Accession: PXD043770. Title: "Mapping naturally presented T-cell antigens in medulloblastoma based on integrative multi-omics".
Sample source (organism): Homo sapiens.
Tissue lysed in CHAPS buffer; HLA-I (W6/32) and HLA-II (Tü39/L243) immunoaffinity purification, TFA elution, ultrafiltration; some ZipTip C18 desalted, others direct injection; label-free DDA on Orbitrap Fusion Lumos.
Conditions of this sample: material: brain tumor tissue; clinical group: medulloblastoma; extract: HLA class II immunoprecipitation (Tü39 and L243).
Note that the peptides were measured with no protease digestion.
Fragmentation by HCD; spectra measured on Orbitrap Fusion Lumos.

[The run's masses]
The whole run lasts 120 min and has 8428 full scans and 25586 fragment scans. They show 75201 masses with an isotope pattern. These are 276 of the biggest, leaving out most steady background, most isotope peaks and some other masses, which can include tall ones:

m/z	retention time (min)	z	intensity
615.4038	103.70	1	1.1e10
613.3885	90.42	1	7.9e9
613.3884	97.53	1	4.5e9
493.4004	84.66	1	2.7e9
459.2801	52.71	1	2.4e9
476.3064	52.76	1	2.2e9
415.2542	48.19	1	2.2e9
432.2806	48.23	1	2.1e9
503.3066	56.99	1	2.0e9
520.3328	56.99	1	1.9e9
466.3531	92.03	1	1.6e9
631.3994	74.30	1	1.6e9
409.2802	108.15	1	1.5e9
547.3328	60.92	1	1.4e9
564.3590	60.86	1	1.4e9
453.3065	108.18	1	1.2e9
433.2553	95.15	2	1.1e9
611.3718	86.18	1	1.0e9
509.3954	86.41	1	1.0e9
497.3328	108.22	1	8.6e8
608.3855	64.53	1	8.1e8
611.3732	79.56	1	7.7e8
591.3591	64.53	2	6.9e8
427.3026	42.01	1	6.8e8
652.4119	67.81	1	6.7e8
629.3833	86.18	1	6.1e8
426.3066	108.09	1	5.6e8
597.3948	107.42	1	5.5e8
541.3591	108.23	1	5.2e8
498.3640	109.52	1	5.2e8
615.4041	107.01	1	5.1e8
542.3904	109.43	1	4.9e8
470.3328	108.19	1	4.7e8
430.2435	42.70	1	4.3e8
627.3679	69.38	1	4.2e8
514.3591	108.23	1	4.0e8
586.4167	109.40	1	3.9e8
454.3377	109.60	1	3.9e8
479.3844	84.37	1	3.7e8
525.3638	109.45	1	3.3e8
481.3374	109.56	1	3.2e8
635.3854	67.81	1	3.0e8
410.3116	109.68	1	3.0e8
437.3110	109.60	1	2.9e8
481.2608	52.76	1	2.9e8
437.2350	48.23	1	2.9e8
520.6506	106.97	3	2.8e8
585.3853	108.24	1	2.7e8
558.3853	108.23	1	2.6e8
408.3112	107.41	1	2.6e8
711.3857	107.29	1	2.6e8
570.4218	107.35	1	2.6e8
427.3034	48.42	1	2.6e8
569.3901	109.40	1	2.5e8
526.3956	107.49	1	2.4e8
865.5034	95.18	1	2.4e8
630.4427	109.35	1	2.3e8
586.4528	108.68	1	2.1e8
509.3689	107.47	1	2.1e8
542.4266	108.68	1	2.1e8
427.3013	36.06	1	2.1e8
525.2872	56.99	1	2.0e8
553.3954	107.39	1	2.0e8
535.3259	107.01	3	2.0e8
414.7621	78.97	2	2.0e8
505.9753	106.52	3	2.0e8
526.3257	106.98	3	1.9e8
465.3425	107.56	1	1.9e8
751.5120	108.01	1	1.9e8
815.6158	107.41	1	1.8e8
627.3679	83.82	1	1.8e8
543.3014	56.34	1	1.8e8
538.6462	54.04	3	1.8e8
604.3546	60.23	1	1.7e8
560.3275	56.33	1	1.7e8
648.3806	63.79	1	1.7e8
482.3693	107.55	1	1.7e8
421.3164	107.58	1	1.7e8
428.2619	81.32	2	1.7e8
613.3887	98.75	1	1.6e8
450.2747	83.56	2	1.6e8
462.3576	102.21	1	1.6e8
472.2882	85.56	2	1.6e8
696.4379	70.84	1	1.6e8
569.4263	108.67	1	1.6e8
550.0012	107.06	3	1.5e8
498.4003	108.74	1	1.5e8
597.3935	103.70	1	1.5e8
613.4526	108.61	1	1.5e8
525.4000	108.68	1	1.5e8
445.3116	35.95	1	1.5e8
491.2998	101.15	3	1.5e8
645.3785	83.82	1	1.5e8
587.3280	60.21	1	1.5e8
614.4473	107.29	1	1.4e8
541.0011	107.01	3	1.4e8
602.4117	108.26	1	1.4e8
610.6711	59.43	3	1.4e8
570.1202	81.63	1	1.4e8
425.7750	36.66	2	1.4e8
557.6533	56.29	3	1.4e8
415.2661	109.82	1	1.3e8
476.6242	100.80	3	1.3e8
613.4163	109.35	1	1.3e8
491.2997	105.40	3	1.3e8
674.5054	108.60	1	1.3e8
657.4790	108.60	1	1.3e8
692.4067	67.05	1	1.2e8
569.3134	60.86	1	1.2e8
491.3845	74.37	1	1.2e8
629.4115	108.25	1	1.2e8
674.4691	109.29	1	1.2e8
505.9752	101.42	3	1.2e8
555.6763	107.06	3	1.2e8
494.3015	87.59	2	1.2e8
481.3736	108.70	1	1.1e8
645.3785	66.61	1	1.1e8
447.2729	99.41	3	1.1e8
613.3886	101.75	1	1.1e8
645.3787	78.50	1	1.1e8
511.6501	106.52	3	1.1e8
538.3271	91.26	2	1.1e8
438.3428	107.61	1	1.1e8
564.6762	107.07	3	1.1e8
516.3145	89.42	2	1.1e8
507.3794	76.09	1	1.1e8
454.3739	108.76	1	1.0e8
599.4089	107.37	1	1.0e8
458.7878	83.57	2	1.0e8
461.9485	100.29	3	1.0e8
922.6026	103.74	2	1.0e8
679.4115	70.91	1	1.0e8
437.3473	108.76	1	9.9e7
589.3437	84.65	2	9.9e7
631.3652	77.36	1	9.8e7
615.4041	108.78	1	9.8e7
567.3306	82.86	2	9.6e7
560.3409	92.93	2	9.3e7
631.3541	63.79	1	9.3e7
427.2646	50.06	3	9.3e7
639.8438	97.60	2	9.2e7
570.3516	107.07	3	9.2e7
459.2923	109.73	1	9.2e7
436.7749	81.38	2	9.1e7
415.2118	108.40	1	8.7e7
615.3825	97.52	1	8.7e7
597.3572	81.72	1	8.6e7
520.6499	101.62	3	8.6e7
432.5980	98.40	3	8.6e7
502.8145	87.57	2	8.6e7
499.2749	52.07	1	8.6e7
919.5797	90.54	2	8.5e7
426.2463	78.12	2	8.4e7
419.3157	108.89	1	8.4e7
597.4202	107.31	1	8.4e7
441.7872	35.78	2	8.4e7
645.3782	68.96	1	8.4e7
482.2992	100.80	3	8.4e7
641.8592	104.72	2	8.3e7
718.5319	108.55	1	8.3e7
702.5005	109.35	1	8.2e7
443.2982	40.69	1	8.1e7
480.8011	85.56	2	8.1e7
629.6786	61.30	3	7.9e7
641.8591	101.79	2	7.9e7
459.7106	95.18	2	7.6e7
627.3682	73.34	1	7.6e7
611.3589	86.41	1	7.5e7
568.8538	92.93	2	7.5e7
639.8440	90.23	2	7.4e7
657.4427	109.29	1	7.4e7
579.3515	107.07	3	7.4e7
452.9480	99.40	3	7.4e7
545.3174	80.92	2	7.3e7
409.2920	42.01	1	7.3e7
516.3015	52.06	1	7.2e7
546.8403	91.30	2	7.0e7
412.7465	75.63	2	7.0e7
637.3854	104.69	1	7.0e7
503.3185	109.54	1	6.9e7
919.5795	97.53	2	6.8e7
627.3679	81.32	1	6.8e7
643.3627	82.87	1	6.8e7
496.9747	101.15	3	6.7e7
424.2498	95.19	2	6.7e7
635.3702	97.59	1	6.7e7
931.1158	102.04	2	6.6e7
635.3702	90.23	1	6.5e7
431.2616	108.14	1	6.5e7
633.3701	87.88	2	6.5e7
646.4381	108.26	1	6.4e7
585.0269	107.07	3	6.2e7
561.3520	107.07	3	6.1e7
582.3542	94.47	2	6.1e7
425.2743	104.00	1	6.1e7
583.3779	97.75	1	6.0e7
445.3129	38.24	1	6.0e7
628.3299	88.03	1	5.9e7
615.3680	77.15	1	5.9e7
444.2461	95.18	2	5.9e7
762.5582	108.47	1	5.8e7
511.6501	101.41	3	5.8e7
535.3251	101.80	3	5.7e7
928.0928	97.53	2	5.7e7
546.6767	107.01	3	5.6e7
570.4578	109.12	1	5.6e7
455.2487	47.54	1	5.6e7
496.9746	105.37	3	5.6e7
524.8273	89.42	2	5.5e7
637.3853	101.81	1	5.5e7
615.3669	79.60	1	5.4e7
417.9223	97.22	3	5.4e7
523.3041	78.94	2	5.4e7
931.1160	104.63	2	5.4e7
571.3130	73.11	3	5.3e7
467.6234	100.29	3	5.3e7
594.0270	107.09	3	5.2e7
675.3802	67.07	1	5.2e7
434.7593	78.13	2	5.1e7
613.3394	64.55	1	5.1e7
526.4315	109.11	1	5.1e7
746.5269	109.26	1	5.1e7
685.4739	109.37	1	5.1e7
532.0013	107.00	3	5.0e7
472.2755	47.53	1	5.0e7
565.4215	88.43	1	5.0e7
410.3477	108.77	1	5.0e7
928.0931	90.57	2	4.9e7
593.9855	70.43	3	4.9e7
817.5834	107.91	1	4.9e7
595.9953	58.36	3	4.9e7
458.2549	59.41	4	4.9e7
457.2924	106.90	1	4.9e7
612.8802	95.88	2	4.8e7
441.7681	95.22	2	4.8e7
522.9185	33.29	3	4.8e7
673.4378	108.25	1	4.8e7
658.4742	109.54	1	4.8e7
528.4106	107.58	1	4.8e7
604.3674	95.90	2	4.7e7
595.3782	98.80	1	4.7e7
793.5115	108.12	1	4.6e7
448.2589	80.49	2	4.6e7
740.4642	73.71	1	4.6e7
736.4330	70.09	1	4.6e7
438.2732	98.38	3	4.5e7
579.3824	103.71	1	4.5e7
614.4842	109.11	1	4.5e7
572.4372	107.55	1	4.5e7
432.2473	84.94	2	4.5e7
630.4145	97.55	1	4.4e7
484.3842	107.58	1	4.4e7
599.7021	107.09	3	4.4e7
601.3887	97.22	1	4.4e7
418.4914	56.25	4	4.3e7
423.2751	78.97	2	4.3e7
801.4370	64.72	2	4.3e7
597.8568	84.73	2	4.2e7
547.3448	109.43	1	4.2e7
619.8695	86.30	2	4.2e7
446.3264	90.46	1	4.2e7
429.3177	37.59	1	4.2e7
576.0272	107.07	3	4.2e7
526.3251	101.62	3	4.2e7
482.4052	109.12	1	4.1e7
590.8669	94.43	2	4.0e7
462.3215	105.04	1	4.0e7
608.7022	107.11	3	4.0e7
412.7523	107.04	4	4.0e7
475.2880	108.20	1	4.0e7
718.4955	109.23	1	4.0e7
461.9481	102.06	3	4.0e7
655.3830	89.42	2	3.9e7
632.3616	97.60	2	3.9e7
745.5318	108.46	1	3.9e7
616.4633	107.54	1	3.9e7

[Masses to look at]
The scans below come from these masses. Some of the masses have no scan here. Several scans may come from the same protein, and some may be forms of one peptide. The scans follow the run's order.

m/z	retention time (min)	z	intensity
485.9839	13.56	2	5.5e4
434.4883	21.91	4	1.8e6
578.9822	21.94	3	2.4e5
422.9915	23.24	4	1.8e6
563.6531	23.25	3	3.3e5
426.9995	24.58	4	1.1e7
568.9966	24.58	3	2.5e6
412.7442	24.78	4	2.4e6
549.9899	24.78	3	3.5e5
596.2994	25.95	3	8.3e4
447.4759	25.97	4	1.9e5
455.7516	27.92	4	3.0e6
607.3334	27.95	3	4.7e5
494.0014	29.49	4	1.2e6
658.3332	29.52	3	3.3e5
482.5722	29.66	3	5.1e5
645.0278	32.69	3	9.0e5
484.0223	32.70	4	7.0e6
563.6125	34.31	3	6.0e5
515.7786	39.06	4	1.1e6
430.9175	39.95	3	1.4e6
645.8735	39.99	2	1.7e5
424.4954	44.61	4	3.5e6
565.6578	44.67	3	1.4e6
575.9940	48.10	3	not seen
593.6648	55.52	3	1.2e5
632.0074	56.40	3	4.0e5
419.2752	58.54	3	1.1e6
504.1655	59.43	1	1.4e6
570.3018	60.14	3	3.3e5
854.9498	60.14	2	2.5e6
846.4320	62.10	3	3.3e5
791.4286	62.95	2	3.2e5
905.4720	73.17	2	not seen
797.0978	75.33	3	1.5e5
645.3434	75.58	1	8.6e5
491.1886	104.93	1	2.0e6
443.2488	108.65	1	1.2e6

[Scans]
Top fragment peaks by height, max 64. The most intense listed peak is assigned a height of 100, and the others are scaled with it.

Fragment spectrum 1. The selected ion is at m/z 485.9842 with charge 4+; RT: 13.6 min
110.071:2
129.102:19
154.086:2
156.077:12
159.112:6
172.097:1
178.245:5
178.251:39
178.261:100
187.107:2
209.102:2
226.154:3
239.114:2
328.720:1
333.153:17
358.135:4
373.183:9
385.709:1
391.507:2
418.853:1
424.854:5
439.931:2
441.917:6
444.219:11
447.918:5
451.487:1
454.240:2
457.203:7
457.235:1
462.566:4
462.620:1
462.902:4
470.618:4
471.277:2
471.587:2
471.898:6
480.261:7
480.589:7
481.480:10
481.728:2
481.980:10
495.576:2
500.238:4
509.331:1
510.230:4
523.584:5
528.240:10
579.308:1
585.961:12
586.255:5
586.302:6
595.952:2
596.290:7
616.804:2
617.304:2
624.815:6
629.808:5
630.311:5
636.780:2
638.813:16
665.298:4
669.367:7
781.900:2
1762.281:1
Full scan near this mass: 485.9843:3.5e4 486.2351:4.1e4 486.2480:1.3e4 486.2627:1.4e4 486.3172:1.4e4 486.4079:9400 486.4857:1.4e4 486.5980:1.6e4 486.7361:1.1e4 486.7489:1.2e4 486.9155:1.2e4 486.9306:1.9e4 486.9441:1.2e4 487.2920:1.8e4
Call: not identified

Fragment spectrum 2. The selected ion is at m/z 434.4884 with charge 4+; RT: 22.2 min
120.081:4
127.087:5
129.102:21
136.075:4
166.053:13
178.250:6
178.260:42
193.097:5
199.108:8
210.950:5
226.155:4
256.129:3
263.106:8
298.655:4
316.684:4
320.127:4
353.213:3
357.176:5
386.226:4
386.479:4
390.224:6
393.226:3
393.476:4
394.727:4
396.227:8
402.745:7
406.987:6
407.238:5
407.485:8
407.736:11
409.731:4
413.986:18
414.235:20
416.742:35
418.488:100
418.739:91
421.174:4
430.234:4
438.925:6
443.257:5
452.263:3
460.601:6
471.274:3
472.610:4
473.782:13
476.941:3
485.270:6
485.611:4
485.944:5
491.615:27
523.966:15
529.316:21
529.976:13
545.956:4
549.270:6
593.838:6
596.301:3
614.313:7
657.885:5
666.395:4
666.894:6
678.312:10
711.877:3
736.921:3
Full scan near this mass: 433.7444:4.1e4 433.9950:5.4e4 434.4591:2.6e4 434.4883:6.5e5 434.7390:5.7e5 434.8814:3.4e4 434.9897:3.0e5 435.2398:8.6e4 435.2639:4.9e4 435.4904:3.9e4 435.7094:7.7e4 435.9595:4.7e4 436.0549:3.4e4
Call: GYRVRVTPKEKTGPM[Oxidation] (confidence 0.99)
Fragment assignments:
166.053 → y1+
263.106 → y2+
320.127 → y3+
421.174 → y4+
549.270 → y5+
678.312 → y6+
316.684 → b5++
416.742 → b7++
529.316 → b9++
353.213 → b9+++
593.838 → b10++
396.227 → b10+++
657.885 → b11++
438.925 → b11+++
472.610 → b12+++
736.921 → b13++
491.615 → b13+++
523.966 → b14+++
199.108 → y2-CH4SO+
256.129 → y3-CH4SO+
357.176 → y4-CH4SO+
485.270 → y5-CH4SO+
614.313 → y6-CH4SO+
407.736 → b7-H2O++
193.097 → a2+
418.488 → precursor-CH4SO++++
430.234 → precursor-NH3++++
136.075 → Imm-Y
418.739 → precursor-CH4SO++++ isotope

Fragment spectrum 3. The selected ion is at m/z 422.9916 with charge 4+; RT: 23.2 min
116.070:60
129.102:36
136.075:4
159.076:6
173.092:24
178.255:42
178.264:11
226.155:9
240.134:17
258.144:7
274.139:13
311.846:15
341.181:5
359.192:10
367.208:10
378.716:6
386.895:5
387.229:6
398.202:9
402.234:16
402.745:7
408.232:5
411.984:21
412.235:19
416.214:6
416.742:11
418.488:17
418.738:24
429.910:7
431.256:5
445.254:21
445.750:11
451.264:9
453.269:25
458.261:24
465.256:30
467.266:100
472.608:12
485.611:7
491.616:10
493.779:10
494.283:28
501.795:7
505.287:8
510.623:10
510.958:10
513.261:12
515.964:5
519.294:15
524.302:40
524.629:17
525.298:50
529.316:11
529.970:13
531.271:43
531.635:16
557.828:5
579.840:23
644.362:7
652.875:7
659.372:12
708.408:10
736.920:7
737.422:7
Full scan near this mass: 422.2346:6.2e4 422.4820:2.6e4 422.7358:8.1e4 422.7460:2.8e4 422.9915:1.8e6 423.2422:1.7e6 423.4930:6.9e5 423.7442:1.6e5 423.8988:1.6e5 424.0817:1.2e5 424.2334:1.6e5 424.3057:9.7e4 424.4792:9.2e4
Call: TGYRVRVTPKEKTGP (confidence 0.99)
Fragment assignments:
116.070 → y1+
173.092 → y2+
274.139 → y3+
402.234 → y4+
531.271 → y5+
659.372 → y6+
378.716 → y7++
510.958 → y13+++
529.970 → y14+++
159.076 → b2+
367.208 → b6++
416.742 → b7++
467.266 → b8++
311.846 → b8+++
579.840 → b10++
386.895 → b10+++
644.362 → b11++
429.910 → b11+++
708.408 → b12++
472.608 → b12+++
525.298 → b14+++
513.261 → y5-H2O+
408.232 → b7-NH3++
458.261 → b8-H2O++
418.488 → precursor-H2O++++
418.738 → precursor-NH3++++
226.155 → internal-PK
240.134 → internal-KE-H2O
258.144 → internal-KE
341.181 → internal-EKT-H2O
359.192 → internal-EKT
416.214 → internal-EKTG
136.075 → Imm-Y
387.229 → b10+++ isotope

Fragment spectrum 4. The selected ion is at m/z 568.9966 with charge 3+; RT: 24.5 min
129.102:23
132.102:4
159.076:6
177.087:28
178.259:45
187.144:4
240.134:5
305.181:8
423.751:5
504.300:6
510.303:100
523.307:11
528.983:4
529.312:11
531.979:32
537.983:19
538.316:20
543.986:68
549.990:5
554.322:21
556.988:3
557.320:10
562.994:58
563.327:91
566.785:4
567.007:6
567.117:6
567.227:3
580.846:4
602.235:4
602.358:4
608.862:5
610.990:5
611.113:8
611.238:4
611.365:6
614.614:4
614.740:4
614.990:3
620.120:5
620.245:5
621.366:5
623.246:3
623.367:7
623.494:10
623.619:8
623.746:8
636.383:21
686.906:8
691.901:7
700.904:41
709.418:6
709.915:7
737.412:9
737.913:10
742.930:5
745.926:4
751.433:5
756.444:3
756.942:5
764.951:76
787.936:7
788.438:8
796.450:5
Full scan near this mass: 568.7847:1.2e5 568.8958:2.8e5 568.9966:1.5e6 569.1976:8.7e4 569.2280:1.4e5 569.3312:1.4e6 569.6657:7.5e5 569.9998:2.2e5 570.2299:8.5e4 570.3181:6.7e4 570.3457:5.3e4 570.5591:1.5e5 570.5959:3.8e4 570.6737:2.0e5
Call: LTGYRVRVTPKEKTG (confidence 0.90)
Fragment assignments:
177.087 → y2+
305.181 → y3+
745.926 → y13++
796.450 → y14++
423.751 → b7++
636.383 → b11++
700.904 → b12++
764.951 → b13++
159.076 → y2-H2O+
737.412 → y13-NH3++
787.936 → y14-NH3++
691.901 → b12-H2O++
756.444 → b13-NH3++
187.144 → a2+
562.994 → precursor-H2O+++
563.327 → precursor-NH3+++
737.913 → y13-NH3++ isotope
756.942 → b13-NH3++ isotope
788.438 → y14-NH3++ isotope

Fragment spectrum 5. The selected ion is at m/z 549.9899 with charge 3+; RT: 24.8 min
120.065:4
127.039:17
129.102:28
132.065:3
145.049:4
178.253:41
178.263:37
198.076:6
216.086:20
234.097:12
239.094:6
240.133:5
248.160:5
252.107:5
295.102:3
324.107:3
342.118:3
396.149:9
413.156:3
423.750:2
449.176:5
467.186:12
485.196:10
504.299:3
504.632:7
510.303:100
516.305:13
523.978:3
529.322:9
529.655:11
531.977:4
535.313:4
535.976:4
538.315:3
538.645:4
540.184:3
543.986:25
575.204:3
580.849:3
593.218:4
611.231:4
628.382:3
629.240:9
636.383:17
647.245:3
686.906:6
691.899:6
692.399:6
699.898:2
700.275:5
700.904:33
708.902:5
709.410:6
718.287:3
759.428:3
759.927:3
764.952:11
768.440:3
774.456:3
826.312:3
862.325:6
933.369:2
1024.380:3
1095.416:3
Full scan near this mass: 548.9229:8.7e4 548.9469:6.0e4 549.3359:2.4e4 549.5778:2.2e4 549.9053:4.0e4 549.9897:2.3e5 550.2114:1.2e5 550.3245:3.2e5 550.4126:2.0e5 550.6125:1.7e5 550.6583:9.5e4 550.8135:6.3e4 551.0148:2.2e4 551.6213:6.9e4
Against scan 4, the neutral mass is about 57.02 Da lighter. Shared peaks include scan 4's b7++, b11++, b12++ and b13++. Shifted by that mass: that scan's y2+ to 120.065 (y1+ here), y3+ to 248.160 (y2+ here).
Call: LTGYRVRVTPKEKT (confidence 0.90)
Fragment assignments:
120.065 → y1+
248.160 → y2+
529.322 → y9++
423.750 → b7++
636.383 → b11++
700.904 → b12++
764.952 → b13++
708.902 → y12-NH3++
759.428 → y13-NH3++
691.899 → b12-H2O++
543.986 → precursor-H2O+++
692.399 → b12-H2O++ isotope
709.410 → y12-NH3++ isotope
759.927 → y13-NH3++ isotope

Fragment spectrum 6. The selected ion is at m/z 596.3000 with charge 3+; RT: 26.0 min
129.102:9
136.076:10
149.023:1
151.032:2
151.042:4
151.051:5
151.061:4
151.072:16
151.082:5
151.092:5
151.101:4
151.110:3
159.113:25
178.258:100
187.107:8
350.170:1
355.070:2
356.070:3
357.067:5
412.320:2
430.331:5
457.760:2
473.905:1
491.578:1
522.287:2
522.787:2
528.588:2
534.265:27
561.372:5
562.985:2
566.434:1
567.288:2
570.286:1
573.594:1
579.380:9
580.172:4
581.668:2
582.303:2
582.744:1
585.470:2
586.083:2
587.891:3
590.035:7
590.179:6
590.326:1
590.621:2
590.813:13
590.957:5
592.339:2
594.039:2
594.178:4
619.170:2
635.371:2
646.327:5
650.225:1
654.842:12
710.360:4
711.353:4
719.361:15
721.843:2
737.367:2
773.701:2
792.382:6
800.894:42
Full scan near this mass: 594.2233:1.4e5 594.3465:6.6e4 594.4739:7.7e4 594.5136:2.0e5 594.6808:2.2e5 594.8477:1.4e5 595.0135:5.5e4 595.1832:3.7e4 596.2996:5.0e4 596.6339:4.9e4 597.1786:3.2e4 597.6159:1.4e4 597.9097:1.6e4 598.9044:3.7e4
Call: SVYEQHESTPLRGRQ (confidence 0.90)
Fragment assignments:
457.760 → y8++
522.287 → y9++
590.813 → y10++
654.842 → y11++
719.361 → y12++
800.894 → y13++
534.265 → y13+++
567.288 → y14+++
187.107 → b2+
350.170 → b3+
582.303 → y10-NH3++
646.327 → y11-NH3++
710.360 → y12-H2O++
792.382 → y13-NH3++
159.113 → a2+
590.621 → precursor-NH3+++
136.076 → Imm-Y
522.787 → y9++ isotope

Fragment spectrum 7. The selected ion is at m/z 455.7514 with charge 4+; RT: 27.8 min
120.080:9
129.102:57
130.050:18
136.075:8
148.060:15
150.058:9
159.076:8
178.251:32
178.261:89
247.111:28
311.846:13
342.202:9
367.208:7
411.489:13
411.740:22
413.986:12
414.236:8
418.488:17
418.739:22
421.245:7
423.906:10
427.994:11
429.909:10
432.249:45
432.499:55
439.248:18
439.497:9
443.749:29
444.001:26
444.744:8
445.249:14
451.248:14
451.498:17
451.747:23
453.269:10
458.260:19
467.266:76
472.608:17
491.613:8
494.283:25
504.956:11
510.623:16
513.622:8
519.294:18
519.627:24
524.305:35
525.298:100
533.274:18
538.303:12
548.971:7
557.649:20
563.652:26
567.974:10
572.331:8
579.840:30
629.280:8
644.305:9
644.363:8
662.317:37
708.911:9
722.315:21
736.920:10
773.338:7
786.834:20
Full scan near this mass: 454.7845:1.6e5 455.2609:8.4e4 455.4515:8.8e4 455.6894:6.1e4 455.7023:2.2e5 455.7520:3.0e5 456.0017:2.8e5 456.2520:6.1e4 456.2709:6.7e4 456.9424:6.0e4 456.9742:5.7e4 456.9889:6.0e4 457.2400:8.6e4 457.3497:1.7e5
Compared with scan 3, this peptide measures about 131.04 Da heavier. The peaks in common include scan 3's b6++, b8++, b8+++, b10++, b11++, b11+++, b12+++ and b14+++. Shifted by that mass: scan 3's y1+ to 247.111 (y2+ here), y4+ to 533.274 (y5+ here), y5+ to 662.317 (y6+ here).
Call: TGYRVRVTPKEKTGPM (confidence 0.99)
Fragment assignments:
150.058 → y1+
247.111 → y2+
533.274 → y5+
662.317 → y6+
159.076 → b2+
367.208 → b6++
467.266 → b8++
311.846 → b8+++
579.840 → b10++
644.363 → b11++
429.909 → b11+++
472.608 → b12+++
525.298 → b14+++
557.649 → b15+++
644.305 → y6-H2O+
458.260 → b8-H2O++
451.248 → precursor-H2O++++
451.498 → precursor-NH3++++
136.075 → Imm-Y
451.747 → precursor-NH3++++ isotope

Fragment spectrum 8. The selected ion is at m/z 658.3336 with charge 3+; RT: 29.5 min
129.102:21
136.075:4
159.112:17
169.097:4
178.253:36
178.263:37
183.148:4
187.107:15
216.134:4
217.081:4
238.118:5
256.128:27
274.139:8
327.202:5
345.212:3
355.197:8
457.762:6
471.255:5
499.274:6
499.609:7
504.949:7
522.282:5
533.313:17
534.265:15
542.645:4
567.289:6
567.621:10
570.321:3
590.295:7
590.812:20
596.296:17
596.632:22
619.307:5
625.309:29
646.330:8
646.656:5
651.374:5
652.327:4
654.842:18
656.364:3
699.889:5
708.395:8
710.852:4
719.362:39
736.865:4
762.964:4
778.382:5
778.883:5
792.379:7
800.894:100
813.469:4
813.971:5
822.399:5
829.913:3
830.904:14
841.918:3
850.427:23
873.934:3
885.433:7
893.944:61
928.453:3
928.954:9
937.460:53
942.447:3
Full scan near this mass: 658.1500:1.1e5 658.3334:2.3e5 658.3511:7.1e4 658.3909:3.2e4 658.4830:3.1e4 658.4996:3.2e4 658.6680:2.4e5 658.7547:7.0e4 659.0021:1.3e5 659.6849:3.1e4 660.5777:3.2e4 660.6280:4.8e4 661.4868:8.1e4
Compared with scan 6, the neutral mass is about 186.10 Da heavier. The peaks in common include scan 6's y8++, y9++, y10++, y11++, y12++, y13++ and y14+++. Shifted by that mass, divided by the ion's charge: scan 6's y13+++ to 596.296 (y15+++ here).
Call: VSSVYEQHESTPLRGRQ (confidence 0.99)
Fragment assignments:
457.762 → y8++
522.282 → y9++
590.812 → y10++
654.842 → y11++
719.362 → y12++
800.894 → y13++
850.427 → y14++
567.289 → y14+++
893.944 → y15++
596.296 → y15+++
937.460 → y16++
625.309 → y16+++
187.107 → b2+
274.139 → b3+
499.274 → y4-NH3+
646.330 → y11-NH3++
710.852 → y12-NH3++
792.379 → y13-NH3++
841.918 → y14-NH3++
885.433 → y15-NH3++
928.453 → y16-H2O++
928.954 → y16-NH3++
169.097 → b2-H2O+
256.128 → b3-H2O+
355.197 → b4-H2O+
159.112 → a2+
652.327 → precursor-H2O+++
217.081 → internal-ES
136.075 → Imm-Y
567.621 → y14+++ isotope
596.632 → y15+++ isotope

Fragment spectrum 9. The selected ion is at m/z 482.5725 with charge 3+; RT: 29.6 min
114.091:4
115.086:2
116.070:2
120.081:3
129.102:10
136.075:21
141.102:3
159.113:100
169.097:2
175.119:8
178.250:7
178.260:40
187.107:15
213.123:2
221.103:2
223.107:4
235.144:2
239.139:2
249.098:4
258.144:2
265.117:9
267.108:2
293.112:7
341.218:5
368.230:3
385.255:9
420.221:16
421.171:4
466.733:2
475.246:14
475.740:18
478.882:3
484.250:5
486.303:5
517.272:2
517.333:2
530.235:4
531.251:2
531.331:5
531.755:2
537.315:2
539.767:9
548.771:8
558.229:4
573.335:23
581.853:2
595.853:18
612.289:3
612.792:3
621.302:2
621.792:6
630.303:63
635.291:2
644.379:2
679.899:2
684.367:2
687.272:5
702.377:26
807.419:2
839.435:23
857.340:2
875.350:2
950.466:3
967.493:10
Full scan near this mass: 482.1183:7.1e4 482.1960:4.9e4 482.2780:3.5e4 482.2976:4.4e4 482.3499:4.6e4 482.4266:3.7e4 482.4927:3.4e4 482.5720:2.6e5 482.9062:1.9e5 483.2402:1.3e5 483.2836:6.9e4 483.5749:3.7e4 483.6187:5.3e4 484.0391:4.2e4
Compared with scan 6, this peptide measures about 341.18 Da lighter. Shared peaks include scan 6's b2+. Shifted by that mass, divided by the ion's charge: that scan's y10++ to 420.221 (y7++ here), y11++ to 484.250 (y8++ here), y12++ to 548.771 (y9++ here), y13++ to 630.303 (y10++ here).
Call: SVYEQHESTPLR (confidence 0.99)
Fragment assignments:
175.119 → y1+
385.255 → y3+
486.303 → y4+
573.335 → y5+
702.377 → y6+
839.435 → y7+
420.221 → y7++
967.493 → y8+
484.250 → y8++
548.771 → y9++
630.303 → y10++
187.107 → b2+
368.230 → y3-NH3+
235.144 → y4-NH3++
684.367 → y6-H2O+
950.466 → y8-NH3+
475.246 → y8-H2O++
475.740 → y8-NH3++
539.767 → y9-H2O++
621.302 → y10-H2O++
621.792 → y10-NH3++
169.097 → b2-H2O+
159.113 → a2+
249.098 → internal-HE-H2O
265.117 → internal-YE-CO
267.108 → internal-HE
293.112 → internal-YE
421.171 → internal-YEQ
558.229 → internal-YEQH
136.075 → Imm-Y

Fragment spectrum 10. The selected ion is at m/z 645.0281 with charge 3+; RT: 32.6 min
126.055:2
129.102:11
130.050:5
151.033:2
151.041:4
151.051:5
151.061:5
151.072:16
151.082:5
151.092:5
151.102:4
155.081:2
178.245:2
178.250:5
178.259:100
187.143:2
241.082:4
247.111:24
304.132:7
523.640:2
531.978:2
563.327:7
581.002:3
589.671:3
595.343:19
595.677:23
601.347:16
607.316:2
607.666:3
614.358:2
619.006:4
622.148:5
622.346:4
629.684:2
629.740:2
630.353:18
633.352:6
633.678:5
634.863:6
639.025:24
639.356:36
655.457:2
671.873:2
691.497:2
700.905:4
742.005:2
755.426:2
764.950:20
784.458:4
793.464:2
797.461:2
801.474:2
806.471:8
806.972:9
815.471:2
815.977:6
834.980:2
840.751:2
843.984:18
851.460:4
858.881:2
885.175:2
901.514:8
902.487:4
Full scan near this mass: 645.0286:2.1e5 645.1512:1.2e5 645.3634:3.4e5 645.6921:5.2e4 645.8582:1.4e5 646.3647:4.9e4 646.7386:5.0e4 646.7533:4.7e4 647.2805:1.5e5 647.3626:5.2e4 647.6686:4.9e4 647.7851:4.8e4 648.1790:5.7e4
Relative to scan 5, the neutral mass is about 285.11 Da heavier. The peaks in common include scan 5's b12++ and b13++. Shifted by that mass, divided by the ion's charge: that scan's y9++ to 671.873 (y12++ here).
Call: LTGYRVRVTPKEKTGPM (confidence 0.90)
Fragment assignments:
247.111 → y2+
304.132 → y3+
622.346 → y11++
671.873 → y12++
700.905 → b12++
764.950 → b13++
815.471 → b14++
843.984 → b15++
851.460 → y15-NH3++
563.327 → b10-H2O++
806.471 → b14-H2O++
834.980 → b15-H2O++
187.143 → a2+
639.025 → precursor-H2O+++
639.356 → precursor-NH3+++
806.972 → b14-H2O++ isotope

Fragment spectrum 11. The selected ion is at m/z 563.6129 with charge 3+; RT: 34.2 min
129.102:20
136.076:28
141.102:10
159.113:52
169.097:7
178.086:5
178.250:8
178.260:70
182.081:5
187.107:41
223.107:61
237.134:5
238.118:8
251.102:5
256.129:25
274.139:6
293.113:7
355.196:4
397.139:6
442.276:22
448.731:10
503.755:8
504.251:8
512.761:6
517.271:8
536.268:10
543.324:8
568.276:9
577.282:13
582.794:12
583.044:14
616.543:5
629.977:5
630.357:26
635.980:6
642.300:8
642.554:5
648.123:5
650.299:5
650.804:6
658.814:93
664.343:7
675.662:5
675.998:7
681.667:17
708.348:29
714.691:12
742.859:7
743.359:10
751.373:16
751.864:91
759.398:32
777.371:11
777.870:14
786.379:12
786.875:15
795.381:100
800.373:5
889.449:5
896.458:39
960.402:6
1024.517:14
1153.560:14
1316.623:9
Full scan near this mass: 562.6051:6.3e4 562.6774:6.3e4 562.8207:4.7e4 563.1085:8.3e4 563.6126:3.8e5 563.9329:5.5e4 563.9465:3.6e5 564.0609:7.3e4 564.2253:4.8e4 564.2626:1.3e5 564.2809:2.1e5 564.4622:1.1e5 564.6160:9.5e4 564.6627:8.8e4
Relative to scan 8, the neutral mass is about 284.16 Da lighter. Recurring here: scan 8's b2+ and b3+. Moved by the same mass, divided by the ion's charge: that scan's y10++ to 448.731 (y8++ here), y11++ to 512.761 (y9++ here), y12++ to 577.282 (y10++ here), y13++ to 658.814 (y11++ here), y14++ to 708.348 (y12++ here).
Call: VSSVYEQHESTPLRG (confidence 0.99)
Fragment assignments:
442.276 → y4+
543.324 → y5+
630.357 → y6+
759.398 → y7+
896.458 → y8+
448.731 → y8++
1024.517 → y9+
512.761 → y9++
1153.560 → y10+
577.282 → y10++
1316.623 → y11+
658.814 → y11++
708.348 → y12++
751.864 → y13++
795.381 → y14++
187.107 → b2+
274.139 → b3+
536.268 → b5+
503.755 → y9-H2O++
504.251 → y9-NH3++
568.276 → y10-H2O++
650.299 → y11-NH3++
742.859 → y13-H2O++
786.379 → y14-H2O++
786.875 → y14-NH3++
169.097 → b2-H2O+
256.129 → b3-H2O+
355.196 → b4-H2O+
159.113 → a2+
293.113 → internal-YE
136.076 → Imm-Y
650.804 → y11-NH3++ isotope
743.359 → y13-H2O++ isotope

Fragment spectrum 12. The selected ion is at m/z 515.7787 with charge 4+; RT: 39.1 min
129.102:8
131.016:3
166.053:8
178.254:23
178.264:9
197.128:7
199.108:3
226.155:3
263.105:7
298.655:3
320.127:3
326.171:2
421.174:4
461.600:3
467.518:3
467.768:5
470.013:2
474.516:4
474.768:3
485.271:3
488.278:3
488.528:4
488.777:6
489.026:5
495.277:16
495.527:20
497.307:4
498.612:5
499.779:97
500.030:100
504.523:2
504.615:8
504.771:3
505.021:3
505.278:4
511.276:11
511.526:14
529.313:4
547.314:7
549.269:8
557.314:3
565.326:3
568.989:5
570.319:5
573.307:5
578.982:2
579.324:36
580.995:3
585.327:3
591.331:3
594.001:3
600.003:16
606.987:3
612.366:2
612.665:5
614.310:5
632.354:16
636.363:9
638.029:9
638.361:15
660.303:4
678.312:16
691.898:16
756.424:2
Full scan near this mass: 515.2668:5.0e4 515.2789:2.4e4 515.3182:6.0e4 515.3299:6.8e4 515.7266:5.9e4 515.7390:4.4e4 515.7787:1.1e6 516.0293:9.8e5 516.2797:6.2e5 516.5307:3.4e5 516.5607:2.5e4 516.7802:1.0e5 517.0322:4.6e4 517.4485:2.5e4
Against scan 2, this peptide measures about 325.16 Da heavier. Recurring here: scan 2's y1+, y2+, y3+, y4+, y5+ and y6+. Moved by the same mass, divided by the ion's charge: that scan's b7++ to 579.324 (b10++ here), b9++ to 691.898 (b12++ here), b9+++ to 461.600 (b12+++ here), b10++ to 756.424 (b13++ here), b10+++ to 504.615 (b13+++ here).
Call: [Gln->pyro-Glu]-QLTGYRVRVTPKEKTGPM[Oxidation] (confidence 0.99)
Fragment assignments:
166.053 → y1+
263.105 → y2+
320.127 → y3+
421.174 → y4+
549.269 → y5+
678.312 → y6+
578.982 → y15+++
612.665 → y16+++
326.171 → b3+
579.324 → b10++
691.898 → b12++
461.600 → b12+++
756.424 → b13++
504.615 → b13+++
547.314 → b14+++
580.995 → b15+++
600.003 → b16+++
632.354 → b17+++
199.108 → y2-CH4SO+
485.271 → y5-CH4SO+
614.310 → y6-CH4SO+
660.303 → y6-H2O+
570.319 → b10-H2O++
197.128 → a2+
499.779 → precursor-CH4SO++++
511.276 → precursor-H2O++++
511.526 → precursor-NH3++++
500.030 → precursor-CH4SO++++ isotope

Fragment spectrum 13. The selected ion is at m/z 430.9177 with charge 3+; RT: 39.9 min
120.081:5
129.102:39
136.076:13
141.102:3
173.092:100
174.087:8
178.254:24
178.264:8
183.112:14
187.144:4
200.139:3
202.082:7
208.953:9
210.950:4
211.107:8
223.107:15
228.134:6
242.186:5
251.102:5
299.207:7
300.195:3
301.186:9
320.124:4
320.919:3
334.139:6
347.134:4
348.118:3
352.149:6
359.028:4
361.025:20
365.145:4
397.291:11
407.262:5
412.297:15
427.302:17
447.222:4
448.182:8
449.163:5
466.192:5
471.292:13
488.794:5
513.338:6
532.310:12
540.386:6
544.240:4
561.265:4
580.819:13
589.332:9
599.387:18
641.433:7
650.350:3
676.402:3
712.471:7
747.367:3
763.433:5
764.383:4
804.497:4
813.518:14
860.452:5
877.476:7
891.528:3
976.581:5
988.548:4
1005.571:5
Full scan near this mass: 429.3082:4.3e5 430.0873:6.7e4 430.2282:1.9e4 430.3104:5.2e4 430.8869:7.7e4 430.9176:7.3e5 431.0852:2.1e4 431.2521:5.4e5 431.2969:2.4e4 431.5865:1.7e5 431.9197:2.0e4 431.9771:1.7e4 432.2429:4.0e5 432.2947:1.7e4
Call: LNSYTIKGLKPG (confidence 0.99)
Fragment assignments:
173.092 → y2+
301.186 → y3+
471.292 → y5+
599.387 → y6+
300.195 → y6++
712.471 → y7+
813.518 → y8+
407.262 → y8++
976.581 → y9+
488.794 → y9++
532.310 → y10++
589.332 → y11++
228.134 → b2+
877.476 → b8+
580.819 → y11-NH3++
211.107 → b2-NH3+
561.265 → b5-H2O+
860.452 → b8-NH3+
200.139 → a2+
174.087 → internal-NS-CO
202.082 → internal-NS
223.107 → internal-SY-CO
242.186 → internal-IK
251.102 → internal-SY
299.207 → internal-IKG
334.139 → internal-SYT-H2O
347.134 → internal-NSY-H2O
352.149 → internal-SYT
365.145 → internal-NSY
427.302 → internal-KGLK
466.192 → internal-NSYT
136.076 → Imm-Y

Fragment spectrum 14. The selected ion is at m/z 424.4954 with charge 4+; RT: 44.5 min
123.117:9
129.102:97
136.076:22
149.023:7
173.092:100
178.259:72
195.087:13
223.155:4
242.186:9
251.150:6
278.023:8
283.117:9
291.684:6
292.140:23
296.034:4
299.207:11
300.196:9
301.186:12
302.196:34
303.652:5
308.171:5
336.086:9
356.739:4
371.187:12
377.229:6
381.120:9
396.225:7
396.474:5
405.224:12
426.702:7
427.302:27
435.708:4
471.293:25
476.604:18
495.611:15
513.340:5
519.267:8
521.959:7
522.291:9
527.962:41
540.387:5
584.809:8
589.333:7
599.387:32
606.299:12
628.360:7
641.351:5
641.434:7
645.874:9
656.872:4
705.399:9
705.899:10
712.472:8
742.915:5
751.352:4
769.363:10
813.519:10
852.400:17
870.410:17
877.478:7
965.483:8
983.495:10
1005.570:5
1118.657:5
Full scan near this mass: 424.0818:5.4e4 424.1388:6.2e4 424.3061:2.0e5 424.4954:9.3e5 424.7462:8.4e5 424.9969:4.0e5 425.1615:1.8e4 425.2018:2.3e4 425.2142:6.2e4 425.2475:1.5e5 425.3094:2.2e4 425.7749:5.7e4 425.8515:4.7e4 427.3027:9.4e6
Compared with scan 13, the neutral mass is about 404.22 Da heavier. Recurring here: scan 13's y2+, y3+, y5+, y6+, y6++, y7+, y8+ and y11++.
Call: IPGHLNSYTIKGLKPG (confidence 0.99)
Fragment assignments:
173.092 → y2+
301.186 → y3+
471.293 → y5+
599.387 → y6+
300.196 → y6++
712.472 → y7+
356.739 → y7++
813.519 → y8+
589.333 → y11++
645.874 → y12++
476.604 → y13+++
742.915 → y14++
495.611 → y14+++
527.962 → y15+++
396.225 → y15++++
405.224 → b4+
983.495 → b9+
641.351 → b12++
291.684 → y6-NH3++
705.399 → y13-H2O++
965.483 → b9-H2O+
377.229 → a4+
195.087 → internal-GH
223.155 → internal-HL-CO
242.186 → internal-IK
251.150 → internal-HL
292.140 → internal-PGH
299.207 → internal-IKG
308.171 → internal-GHL
427.302 → internal-KGLK
519.267 → internal-PGHLN
606.299 → internal-PGHLNS
136.076 → Imm-Y
396.474 → y15++++ isotope
705.899 → y13-H2O++ isotope

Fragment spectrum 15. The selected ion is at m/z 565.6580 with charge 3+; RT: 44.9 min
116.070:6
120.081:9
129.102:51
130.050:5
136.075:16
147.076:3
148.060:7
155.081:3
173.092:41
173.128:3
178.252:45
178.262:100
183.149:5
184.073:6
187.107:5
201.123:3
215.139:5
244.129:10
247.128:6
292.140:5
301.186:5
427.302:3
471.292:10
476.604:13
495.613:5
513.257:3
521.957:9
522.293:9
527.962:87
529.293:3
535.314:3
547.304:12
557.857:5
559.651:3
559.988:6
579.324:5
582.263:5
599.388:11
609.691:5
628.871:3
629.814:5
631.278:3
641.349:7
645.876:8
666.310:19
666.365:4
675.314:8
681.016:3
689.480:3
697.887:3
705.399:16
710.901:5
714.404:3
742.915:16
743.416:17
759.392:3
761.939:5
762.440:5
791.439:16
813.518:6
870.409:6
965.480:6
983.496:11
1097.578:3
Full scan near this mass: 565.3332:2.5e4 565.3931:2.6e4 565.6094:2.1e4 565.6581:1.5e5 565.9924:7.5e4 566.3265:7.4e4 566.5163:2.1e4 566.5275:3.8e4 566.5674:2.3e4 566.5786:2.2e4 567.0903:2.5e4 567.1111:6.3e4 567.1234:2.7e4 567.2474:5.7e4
The same neutral mass as scan 14, at another charge and at about the same time. Shared peaks include that scan's y5+, y6+, y8+, y12++, y13+++, y14++, y14+++ and y15+++.
Call: IPGHLNSYTIKGLKPG (confidence 0.99)
Fragment assignments:
173.092 → y2+
301.186 → y3+
471.292 → y5+
599.388 → y6+
813.518 → y8+
645.876 → y12++
714.404 → y13++
476.604 → y13+++
742.915 → y14++
495.613 → y14+++
791.439 → y15++
527.962 → y15+++
983.496 → b9+
641.349 → b12++
697.887 → b13++
761.939 → b14++
155.081 → y2-H2O+
705.399 → y13-H2O++
965.480 → b9-H2O+
183.149 → a2+
559.651 → precursor-H2O+++
559.988 → precursor-NH3+++
292.140 → internal-PGH
427.302 → internal-KGLK
136.075 → Imm-Y
743.416 → y14++ isotope
762.440 → b14++ isotope

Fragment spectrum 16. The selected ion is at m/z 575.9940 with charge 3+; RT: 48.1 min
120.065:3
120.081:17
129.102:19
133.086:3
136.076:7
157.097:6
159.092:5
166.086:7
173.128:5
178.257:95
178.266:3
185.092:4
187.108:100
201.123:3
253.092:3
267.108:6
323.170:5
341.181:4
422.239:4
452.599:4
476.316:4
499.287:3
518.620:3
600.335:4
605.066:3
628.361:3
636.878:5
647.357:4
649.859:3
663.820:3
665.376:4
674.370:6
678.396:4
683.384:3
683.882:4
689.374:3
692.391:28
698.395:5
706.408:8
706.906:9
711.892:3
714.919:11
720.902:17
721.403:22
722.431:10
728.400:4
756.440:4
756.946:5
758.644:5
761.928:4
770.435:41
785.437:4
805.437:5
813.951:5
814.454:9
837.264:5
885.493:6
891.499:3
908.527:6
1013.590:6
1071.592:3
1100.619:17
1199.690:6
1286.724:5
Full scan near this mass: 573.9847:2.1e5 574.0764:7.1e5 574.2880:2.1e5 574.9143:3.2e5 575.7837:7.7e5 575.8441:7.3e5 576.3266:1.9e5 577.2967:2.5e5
Call: VGPSVSKYPLRNLQPA (confidence 0.99)
Fragment assignments:
187.108 → y2+
698.395 → y6+
908.527 → y8+
1071.592 → y9+
1199.690 → y10+
1286.724 → y11+
785.437 → y14++
813.951 → y15++
157.097 → b2+
341.181 → b4+
649.859 → b12++
706.408 → b13++
770.435 → b14++
891.499 → y8-NH3+
728.400 → y13-NH3++
805.437 → y15-NH3++
323.170 → b4-H2O+
422.239 → b5-H2O+
761.928 → b14-NH3++
129.102 → a2+
499.287 → internal-PSVSK
722.431 → internal-PLRNLQ
136.076 → Imm-Y
706.906 → b13++ isotope
814.454 → y15++ isotope

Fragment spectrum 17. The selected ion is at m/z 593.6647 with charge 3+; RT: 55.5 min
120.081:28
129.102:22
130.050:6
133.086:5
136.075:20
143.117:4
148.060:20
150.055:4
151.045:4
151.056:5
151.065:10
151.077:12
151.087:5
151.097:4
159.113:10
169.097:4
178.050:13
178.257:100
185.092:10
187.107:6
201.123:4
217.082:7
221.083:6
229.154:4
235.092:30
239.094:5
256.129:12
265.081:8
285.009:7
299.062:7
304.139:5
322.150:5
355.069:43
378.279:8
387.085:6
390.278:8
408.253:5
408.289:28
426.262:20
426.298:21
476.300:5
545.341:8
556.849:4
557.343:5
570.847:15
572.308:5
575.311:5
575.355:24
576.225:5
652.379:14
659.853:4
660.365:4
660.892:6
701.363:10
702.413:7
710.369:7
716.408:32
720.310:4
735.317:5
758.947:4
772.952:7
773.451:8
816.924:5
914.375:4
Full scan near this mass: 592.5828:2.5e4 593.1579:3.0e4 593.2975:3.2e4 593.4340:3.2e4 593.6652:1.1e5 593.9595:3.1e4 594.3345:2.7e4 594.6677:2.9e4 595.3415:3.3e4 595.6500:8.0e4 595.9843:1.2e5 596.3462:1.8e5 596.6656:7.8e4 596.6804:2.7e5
Call: LPGRKYIVNVYQISE (confidence 0.90)
Fragment assignments:
148.060 → y1+
235.092 → y2+
570.847 → b10++
652.379 → b11++
716.408 → b12++
772.952 → b13++
130.050 → y1-H2O+
217.082 → y2-H2O+
136.075 → Imm-Y
773.451 → b13++ isotope

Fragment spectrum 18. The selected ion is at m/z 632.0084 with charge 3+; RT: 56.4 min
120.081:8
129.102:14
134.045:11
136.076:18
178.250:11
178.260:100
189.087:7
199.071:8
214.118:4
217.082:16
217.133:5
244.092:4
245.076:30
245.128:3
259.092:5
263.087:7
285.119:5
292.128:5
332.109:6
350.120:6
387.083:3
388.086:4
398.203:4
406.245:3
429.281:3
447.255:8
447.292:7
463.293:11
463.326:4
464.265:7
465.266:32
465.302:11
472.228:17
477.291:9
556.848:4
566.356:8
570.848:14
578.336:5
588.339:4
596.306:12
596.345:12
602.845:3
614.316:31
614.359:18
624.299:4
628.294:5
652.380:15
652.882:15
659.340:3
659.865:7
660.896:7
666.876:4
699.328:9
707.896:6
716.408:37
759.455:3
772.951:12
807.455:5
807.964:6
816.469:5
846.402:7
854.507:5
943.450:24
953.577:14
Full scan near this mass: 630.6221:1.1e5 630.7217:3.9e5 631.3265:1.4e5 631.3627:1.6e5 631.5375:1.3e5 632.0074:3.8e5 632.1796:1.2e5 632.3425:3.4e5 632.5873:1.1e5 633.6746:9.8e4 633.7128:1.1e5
Against scan 17, this peptide measures about 115.03 Da heavier. Shared peaks include scan 17's b10++, b11++, b12++ and b13++. Moved by the same mass: scan 17's y1+ to 263.087 (y2+ here), y2+ to 350.120 (y3+ here).
Call: LPGRKYIVNVYQISED (confidence 0.90)
Fragment assignments:
134.045 → y1+
263.087 → y2+
350.120 → y3+
570.848 → b10++
652.380 → b11++
716.408 → b12++
772.951 → b13++
816.469 → b14++
245.076 → y2-H2O+
332.109 → y3-H2O+
406.245 → b7-NH3++
707.896 → b12-NH3++
807.455 → b14-H2O++
136.076 → Imm-Y
652.882 → b11++ isotope

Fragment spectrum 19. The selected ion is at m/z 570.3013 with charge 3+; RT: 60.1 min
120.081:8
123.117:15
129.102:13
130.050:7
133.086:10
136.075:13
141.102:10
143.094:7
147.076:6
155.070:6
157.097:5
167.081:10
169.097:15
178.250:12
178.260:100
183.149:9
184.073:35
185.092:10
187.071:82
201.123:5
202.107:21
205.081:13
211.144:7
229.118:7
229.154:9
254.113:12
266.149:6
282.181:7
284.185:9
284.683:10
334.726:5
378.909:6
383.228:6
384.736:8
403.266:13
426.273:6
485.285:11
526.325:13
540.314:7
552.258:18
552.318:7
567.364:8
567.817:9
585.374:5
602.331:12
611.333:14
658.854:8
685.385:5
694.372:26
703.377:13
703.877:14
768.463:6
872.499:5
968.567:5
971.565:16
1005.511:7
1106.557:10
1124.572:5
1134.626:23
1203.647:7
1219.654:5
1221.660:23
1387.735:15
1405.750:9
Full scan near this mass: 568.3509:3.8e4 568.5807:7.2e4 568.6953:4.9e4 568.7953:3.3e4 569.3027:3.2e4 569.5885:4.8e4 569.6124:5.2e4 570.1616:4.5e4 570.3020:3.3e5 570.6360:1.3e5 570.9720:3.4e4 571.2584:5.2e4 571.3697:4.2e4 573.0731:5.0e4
Call: APITGYRIVYSPSVEG (confidence 0.99)
Fragment assignments:
205.081 → y2+
169.097 → b2+
282.181 → b3+
383.228 → b4+
872.499 → b8+
971.565 → b9+
1134.626 → b10+
567.817 → b10++
1221.660 → b11+
611.333 → b11++
1405.750 → b13+
703.377 → b13++
187.071 → y2-H2O+
1203.647 → b11-H2O+
602.331 → b11-H2O++
1387.735 → b13-H2O+
694.372 → b13-H2O++
141.102 → a2+
136.075 → Imm-Y
703.877 → b13++ isotope

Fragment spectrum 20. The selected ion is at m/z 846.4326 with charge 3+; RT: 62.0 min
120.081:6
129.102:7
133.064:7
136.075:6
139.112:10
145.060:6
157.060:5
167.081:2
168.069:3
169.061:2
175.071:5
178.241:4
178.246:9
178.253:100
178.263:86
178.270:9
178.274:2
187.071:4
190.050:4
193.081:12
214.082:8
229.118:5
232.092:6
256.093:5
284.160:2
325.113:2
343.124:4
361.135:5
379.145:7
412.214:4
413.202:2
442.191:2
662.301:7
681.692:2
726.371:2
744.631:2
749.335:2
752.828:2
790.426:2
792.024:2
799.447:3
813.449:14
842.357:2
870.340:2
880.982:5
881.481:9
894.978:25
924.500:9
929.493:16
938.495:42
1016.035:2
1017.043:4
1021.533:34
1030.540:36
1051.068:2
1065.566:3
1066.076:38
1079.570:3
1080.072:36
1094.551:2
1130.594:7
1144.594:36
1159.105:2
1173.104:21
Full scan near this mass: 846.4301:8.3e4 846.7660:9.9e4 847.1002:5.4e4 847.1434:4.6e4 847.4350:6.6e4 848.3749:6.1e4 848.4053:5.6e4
Call: WSRPQAPITGYRIVYSPSVEGSS (confidence 0.90)
Fragment assignments:
193.081 → y2+
379.145 → y4+
662.301 → y7+
749.335 → y8+
726.371 → b6+
412.214 → b7++
813.449 → b14++
894.978 → b15++
938.495 → b16++
1030.540 → b18++
1080.072 → b19++
1144.594 → b20++
1173.104 → b21++
175.071 → y2-H2O+
232.092 → y3-H2O+
361.135 → y4-H2O+
929.493 → b16-H2O++
1021.533 → b18-H2O++
145.060 → internal-GS
169.061 → internal-EG-H2O
187.071 → internal-EG
229.118 → internal-VE
284.160 → internal-PSV
413.202 → internal-PSVE
136.075 → Imm-Y

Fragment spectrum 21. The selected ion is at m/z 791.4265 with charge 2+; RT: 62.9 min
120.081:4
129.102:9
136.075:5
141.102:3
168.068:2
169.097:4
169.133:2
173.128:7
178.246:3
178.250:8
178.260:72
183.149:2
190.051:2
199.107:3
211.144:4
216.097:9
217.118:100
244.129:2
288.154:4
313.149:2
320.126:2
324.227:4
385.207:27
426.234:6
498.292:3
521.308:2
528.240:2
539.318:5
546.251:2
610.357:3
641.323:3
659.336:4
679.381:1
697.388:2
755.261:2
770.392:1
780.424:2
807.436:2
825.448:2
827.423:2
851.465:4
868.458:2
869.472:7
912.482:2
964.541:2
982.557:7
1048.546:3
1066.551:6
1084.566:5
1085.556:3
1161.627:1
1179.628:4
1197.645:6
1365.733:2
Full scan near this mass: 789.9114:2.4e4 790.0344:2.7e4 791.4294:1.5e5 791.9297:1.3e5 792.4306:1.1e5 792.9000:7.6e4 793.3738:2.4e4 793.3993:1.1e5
Call: SQPLIGTQSTAIPAPT (confidence 0.99)
Fragment assignments:
217.118 → y2+
288.154 → y3+
385.207 → y4+
498.292 → y5+
216.097 → b2+
313.149 → b3+
426.234 → b4+
539.318 → b5+
697.388 → b7+
825.448 → b8+
912.482 → b9+
1084.566 → b11+
1197.645 → b12+
1365.733 → b14+
199.107 → y2-H2O+
521.308 → b5-H2O+
679.381 → b7-H2O+
807.436 → b8-H2O+
1066.551 → b11-H2O+
1179.628 → b12-H2O+
141.102 → internal-PA-CO
169.097 → internal-PA
183.149 → internal-PL-CO
211.144 → internal-PL
324.227 → internal-PLI
610.357 → internal-PLIGTQ

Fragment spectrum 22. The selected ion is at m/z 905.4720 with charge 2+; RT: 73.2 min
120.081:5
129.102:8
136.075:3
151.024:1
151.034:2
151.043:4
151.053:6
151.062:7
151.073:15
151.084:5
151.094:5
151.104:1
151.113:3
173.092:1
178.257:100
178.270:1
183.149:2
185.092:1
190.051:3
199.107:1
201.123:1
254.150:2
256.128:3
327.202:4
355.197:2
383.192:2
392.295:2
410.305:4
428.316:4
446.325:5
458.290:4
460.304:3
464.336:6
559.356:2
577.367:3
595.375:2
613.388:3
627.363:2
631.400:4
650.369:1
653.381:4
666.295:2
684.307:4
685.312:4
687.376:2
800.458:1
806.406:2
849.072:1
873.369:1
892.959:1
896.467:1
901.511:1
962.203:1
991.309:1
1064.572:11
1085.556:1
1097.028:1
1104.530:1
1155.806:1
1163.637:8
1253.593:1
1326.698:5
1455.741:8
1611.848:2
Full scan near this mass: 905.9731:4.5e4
Call: TPGVEYVYTIQVLRDG (confidence 0.99)
Fragment assignments:
687.376 → y6+
800.458 → y7+
901.511 → y8+
1064.572 → y9+
1163.637 → y10+
1326.698 → y11+
1455.741 → y12+
199.107 → b2+
256.128 → b3+
355.197 → b4+
327.202 → a4+
896.467 → precursor-H2O++
136.075 → Imm-Y

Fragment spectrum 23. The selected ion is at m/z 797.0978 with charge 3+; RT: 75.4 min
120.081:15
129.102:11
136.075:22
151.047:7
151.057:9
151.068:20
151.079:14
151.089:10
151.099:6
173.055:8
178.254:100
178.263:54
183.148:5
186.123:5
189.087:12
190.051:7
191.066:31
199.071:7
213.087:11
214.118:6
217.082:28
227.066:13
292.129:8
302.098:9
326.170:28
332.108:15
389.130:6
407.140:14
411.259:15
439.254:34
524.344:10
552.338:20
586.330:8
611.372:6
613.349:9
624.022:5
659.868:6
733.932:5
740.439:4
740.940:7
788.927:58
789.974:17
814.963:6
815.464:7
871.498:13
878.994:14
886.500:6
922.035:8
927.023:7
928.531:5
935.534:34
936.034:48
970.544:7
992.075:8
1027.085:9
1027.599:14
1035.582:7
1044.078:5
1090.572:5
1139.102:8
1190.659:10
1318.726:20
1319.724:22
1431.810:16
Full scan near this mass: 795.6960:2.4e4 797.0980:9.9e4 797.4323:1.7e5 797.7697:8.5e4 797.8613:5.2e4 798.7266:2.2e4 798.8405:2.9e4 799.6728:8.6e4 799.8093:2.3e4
Call: IPDLLPGRKYIVNVYQISEDG (confidence 0.99)
Fragment assignments:
191.066 → y2+
407.140 → y4+
326.170 → b3+
439.254 → b4+
552.338 → b5+
740.439 → b13++
789.974 → b14++
871.498 → b15++
935.534 → b16++
992.075 → b17++
1035.582 → b18++
173.055 → y2-H2O+
302.098 → y3-H2O+
389.130 → y4-H2O+
927.023 → b16-NH3++
1027.085 → b18-NH3++
183.148 → a2+
411.259 → a4+
524.344 → a5+
332.108 → internal-SED
136.075 → Imm-Y
740.940 → b13++ isotope
936.034 → b16++ isotope

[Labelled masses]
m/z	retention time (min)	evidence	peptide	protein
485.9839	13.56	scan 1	unassigned	-
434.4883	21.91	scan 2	GYRVRVTPKEKTGPM[Oxidation]	FN1
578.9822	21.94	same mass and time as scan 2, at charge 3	GYRVRVTPKEKTGPM[Oxidation]	FN1
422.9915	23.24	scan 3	TGYRVRVTPKEKTGP	FN1
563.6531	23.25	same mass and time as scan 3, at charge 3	TGYRVRVTPKEKTGP	FN1
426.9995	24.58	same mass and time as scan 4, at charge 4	LTGYRVRVTPKEKTG	FN1
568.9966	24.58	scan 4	LTGYRVRVTPKEKTG	FN1
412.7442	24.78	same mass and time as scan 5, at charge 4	LTGYRVRVTPKEKT	FN1
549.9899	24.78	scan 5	LTGYRVRVTPKEKT	FN1
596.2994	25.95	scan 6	SVYEQHESTPLRGRQ	FN1
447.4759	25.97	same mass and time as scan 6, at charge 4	SVYEQHESTPLRGRQ	FN1
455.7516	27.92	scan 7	TGYRVRVTPKEKTGPM	FN1
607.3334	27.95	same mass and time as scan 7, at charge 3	TGYRVRVTPKEKTGPM	FN1
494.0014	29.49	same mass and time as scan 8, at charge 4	VSSVYEQHESTPLRGRQ	FN1
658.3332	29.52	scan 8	VSSVYEQHESTPLRGRQ	FN1
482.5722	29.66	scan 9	SVYEQHESTPLR	FN1
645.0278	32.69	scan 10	LTGYRVRVTPKEKTGPM	FN1
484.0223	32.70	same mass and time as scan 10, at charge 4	LTGYRVRVTPKEKTGPM	FN1
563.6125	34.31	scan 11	VSSVYEQHESTPLRG	FN1
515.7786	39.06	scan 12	[Gln->pyro-Glu]-QLTGYRVRVTPKEKTGPM[Oxidation]	FN1
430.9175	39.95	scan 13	LNSYTIKGLKPG	FN1
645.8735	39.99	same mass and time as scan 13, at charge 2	LNSYTIKGLKPG	FN1
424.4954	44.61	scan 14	IPGHLNSYTIKGLKPG	FN1
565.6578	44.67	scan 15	IPGHLNSYTIKGLKPG	FN1
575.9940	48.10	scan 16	VGPSVSKYPLRNLQPA	FN1
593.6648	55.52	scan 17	LPGRKYIVNVYQISE	FN1
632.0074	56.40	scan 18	LPGRKYIVNVYQISED	FN1
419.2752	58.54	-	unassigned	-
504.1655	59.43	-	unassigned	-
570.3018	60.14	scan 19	APITGYRIVYSPSVEG	FN1
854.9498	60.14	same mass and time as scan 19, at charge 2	APITGYRIVYSPSVEG	FN1
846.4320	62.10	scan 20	WSRPQAPITGYRIVYSPSVEGSS	FN1
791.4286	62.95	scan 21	SQPLIGTQSTAIPAPT	FN1
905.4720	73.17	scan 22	TPGVEYVYTIQVLRDG	FN1
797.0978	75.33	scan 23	IPDLLPGRKYIVNVYQISEDG	FN1
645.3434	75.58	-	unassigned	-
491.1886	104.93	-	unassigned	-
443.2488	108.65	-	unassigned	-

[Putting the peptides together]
- Scans 2, 3, 4, 5, 6, 7, 8, 9, 10, 11, 12, 13, 14, 15, 16, 17, 18, 19, 20, 21, 22 and 23: 21 peptides of Fibronectin (FN1, P02751). These scans cover residues 659-674, 777-797, 831-853, 1044-1059, 1144-1159, 1429-1445, 1802-1817 and 1839-1856 of its 2477 residues.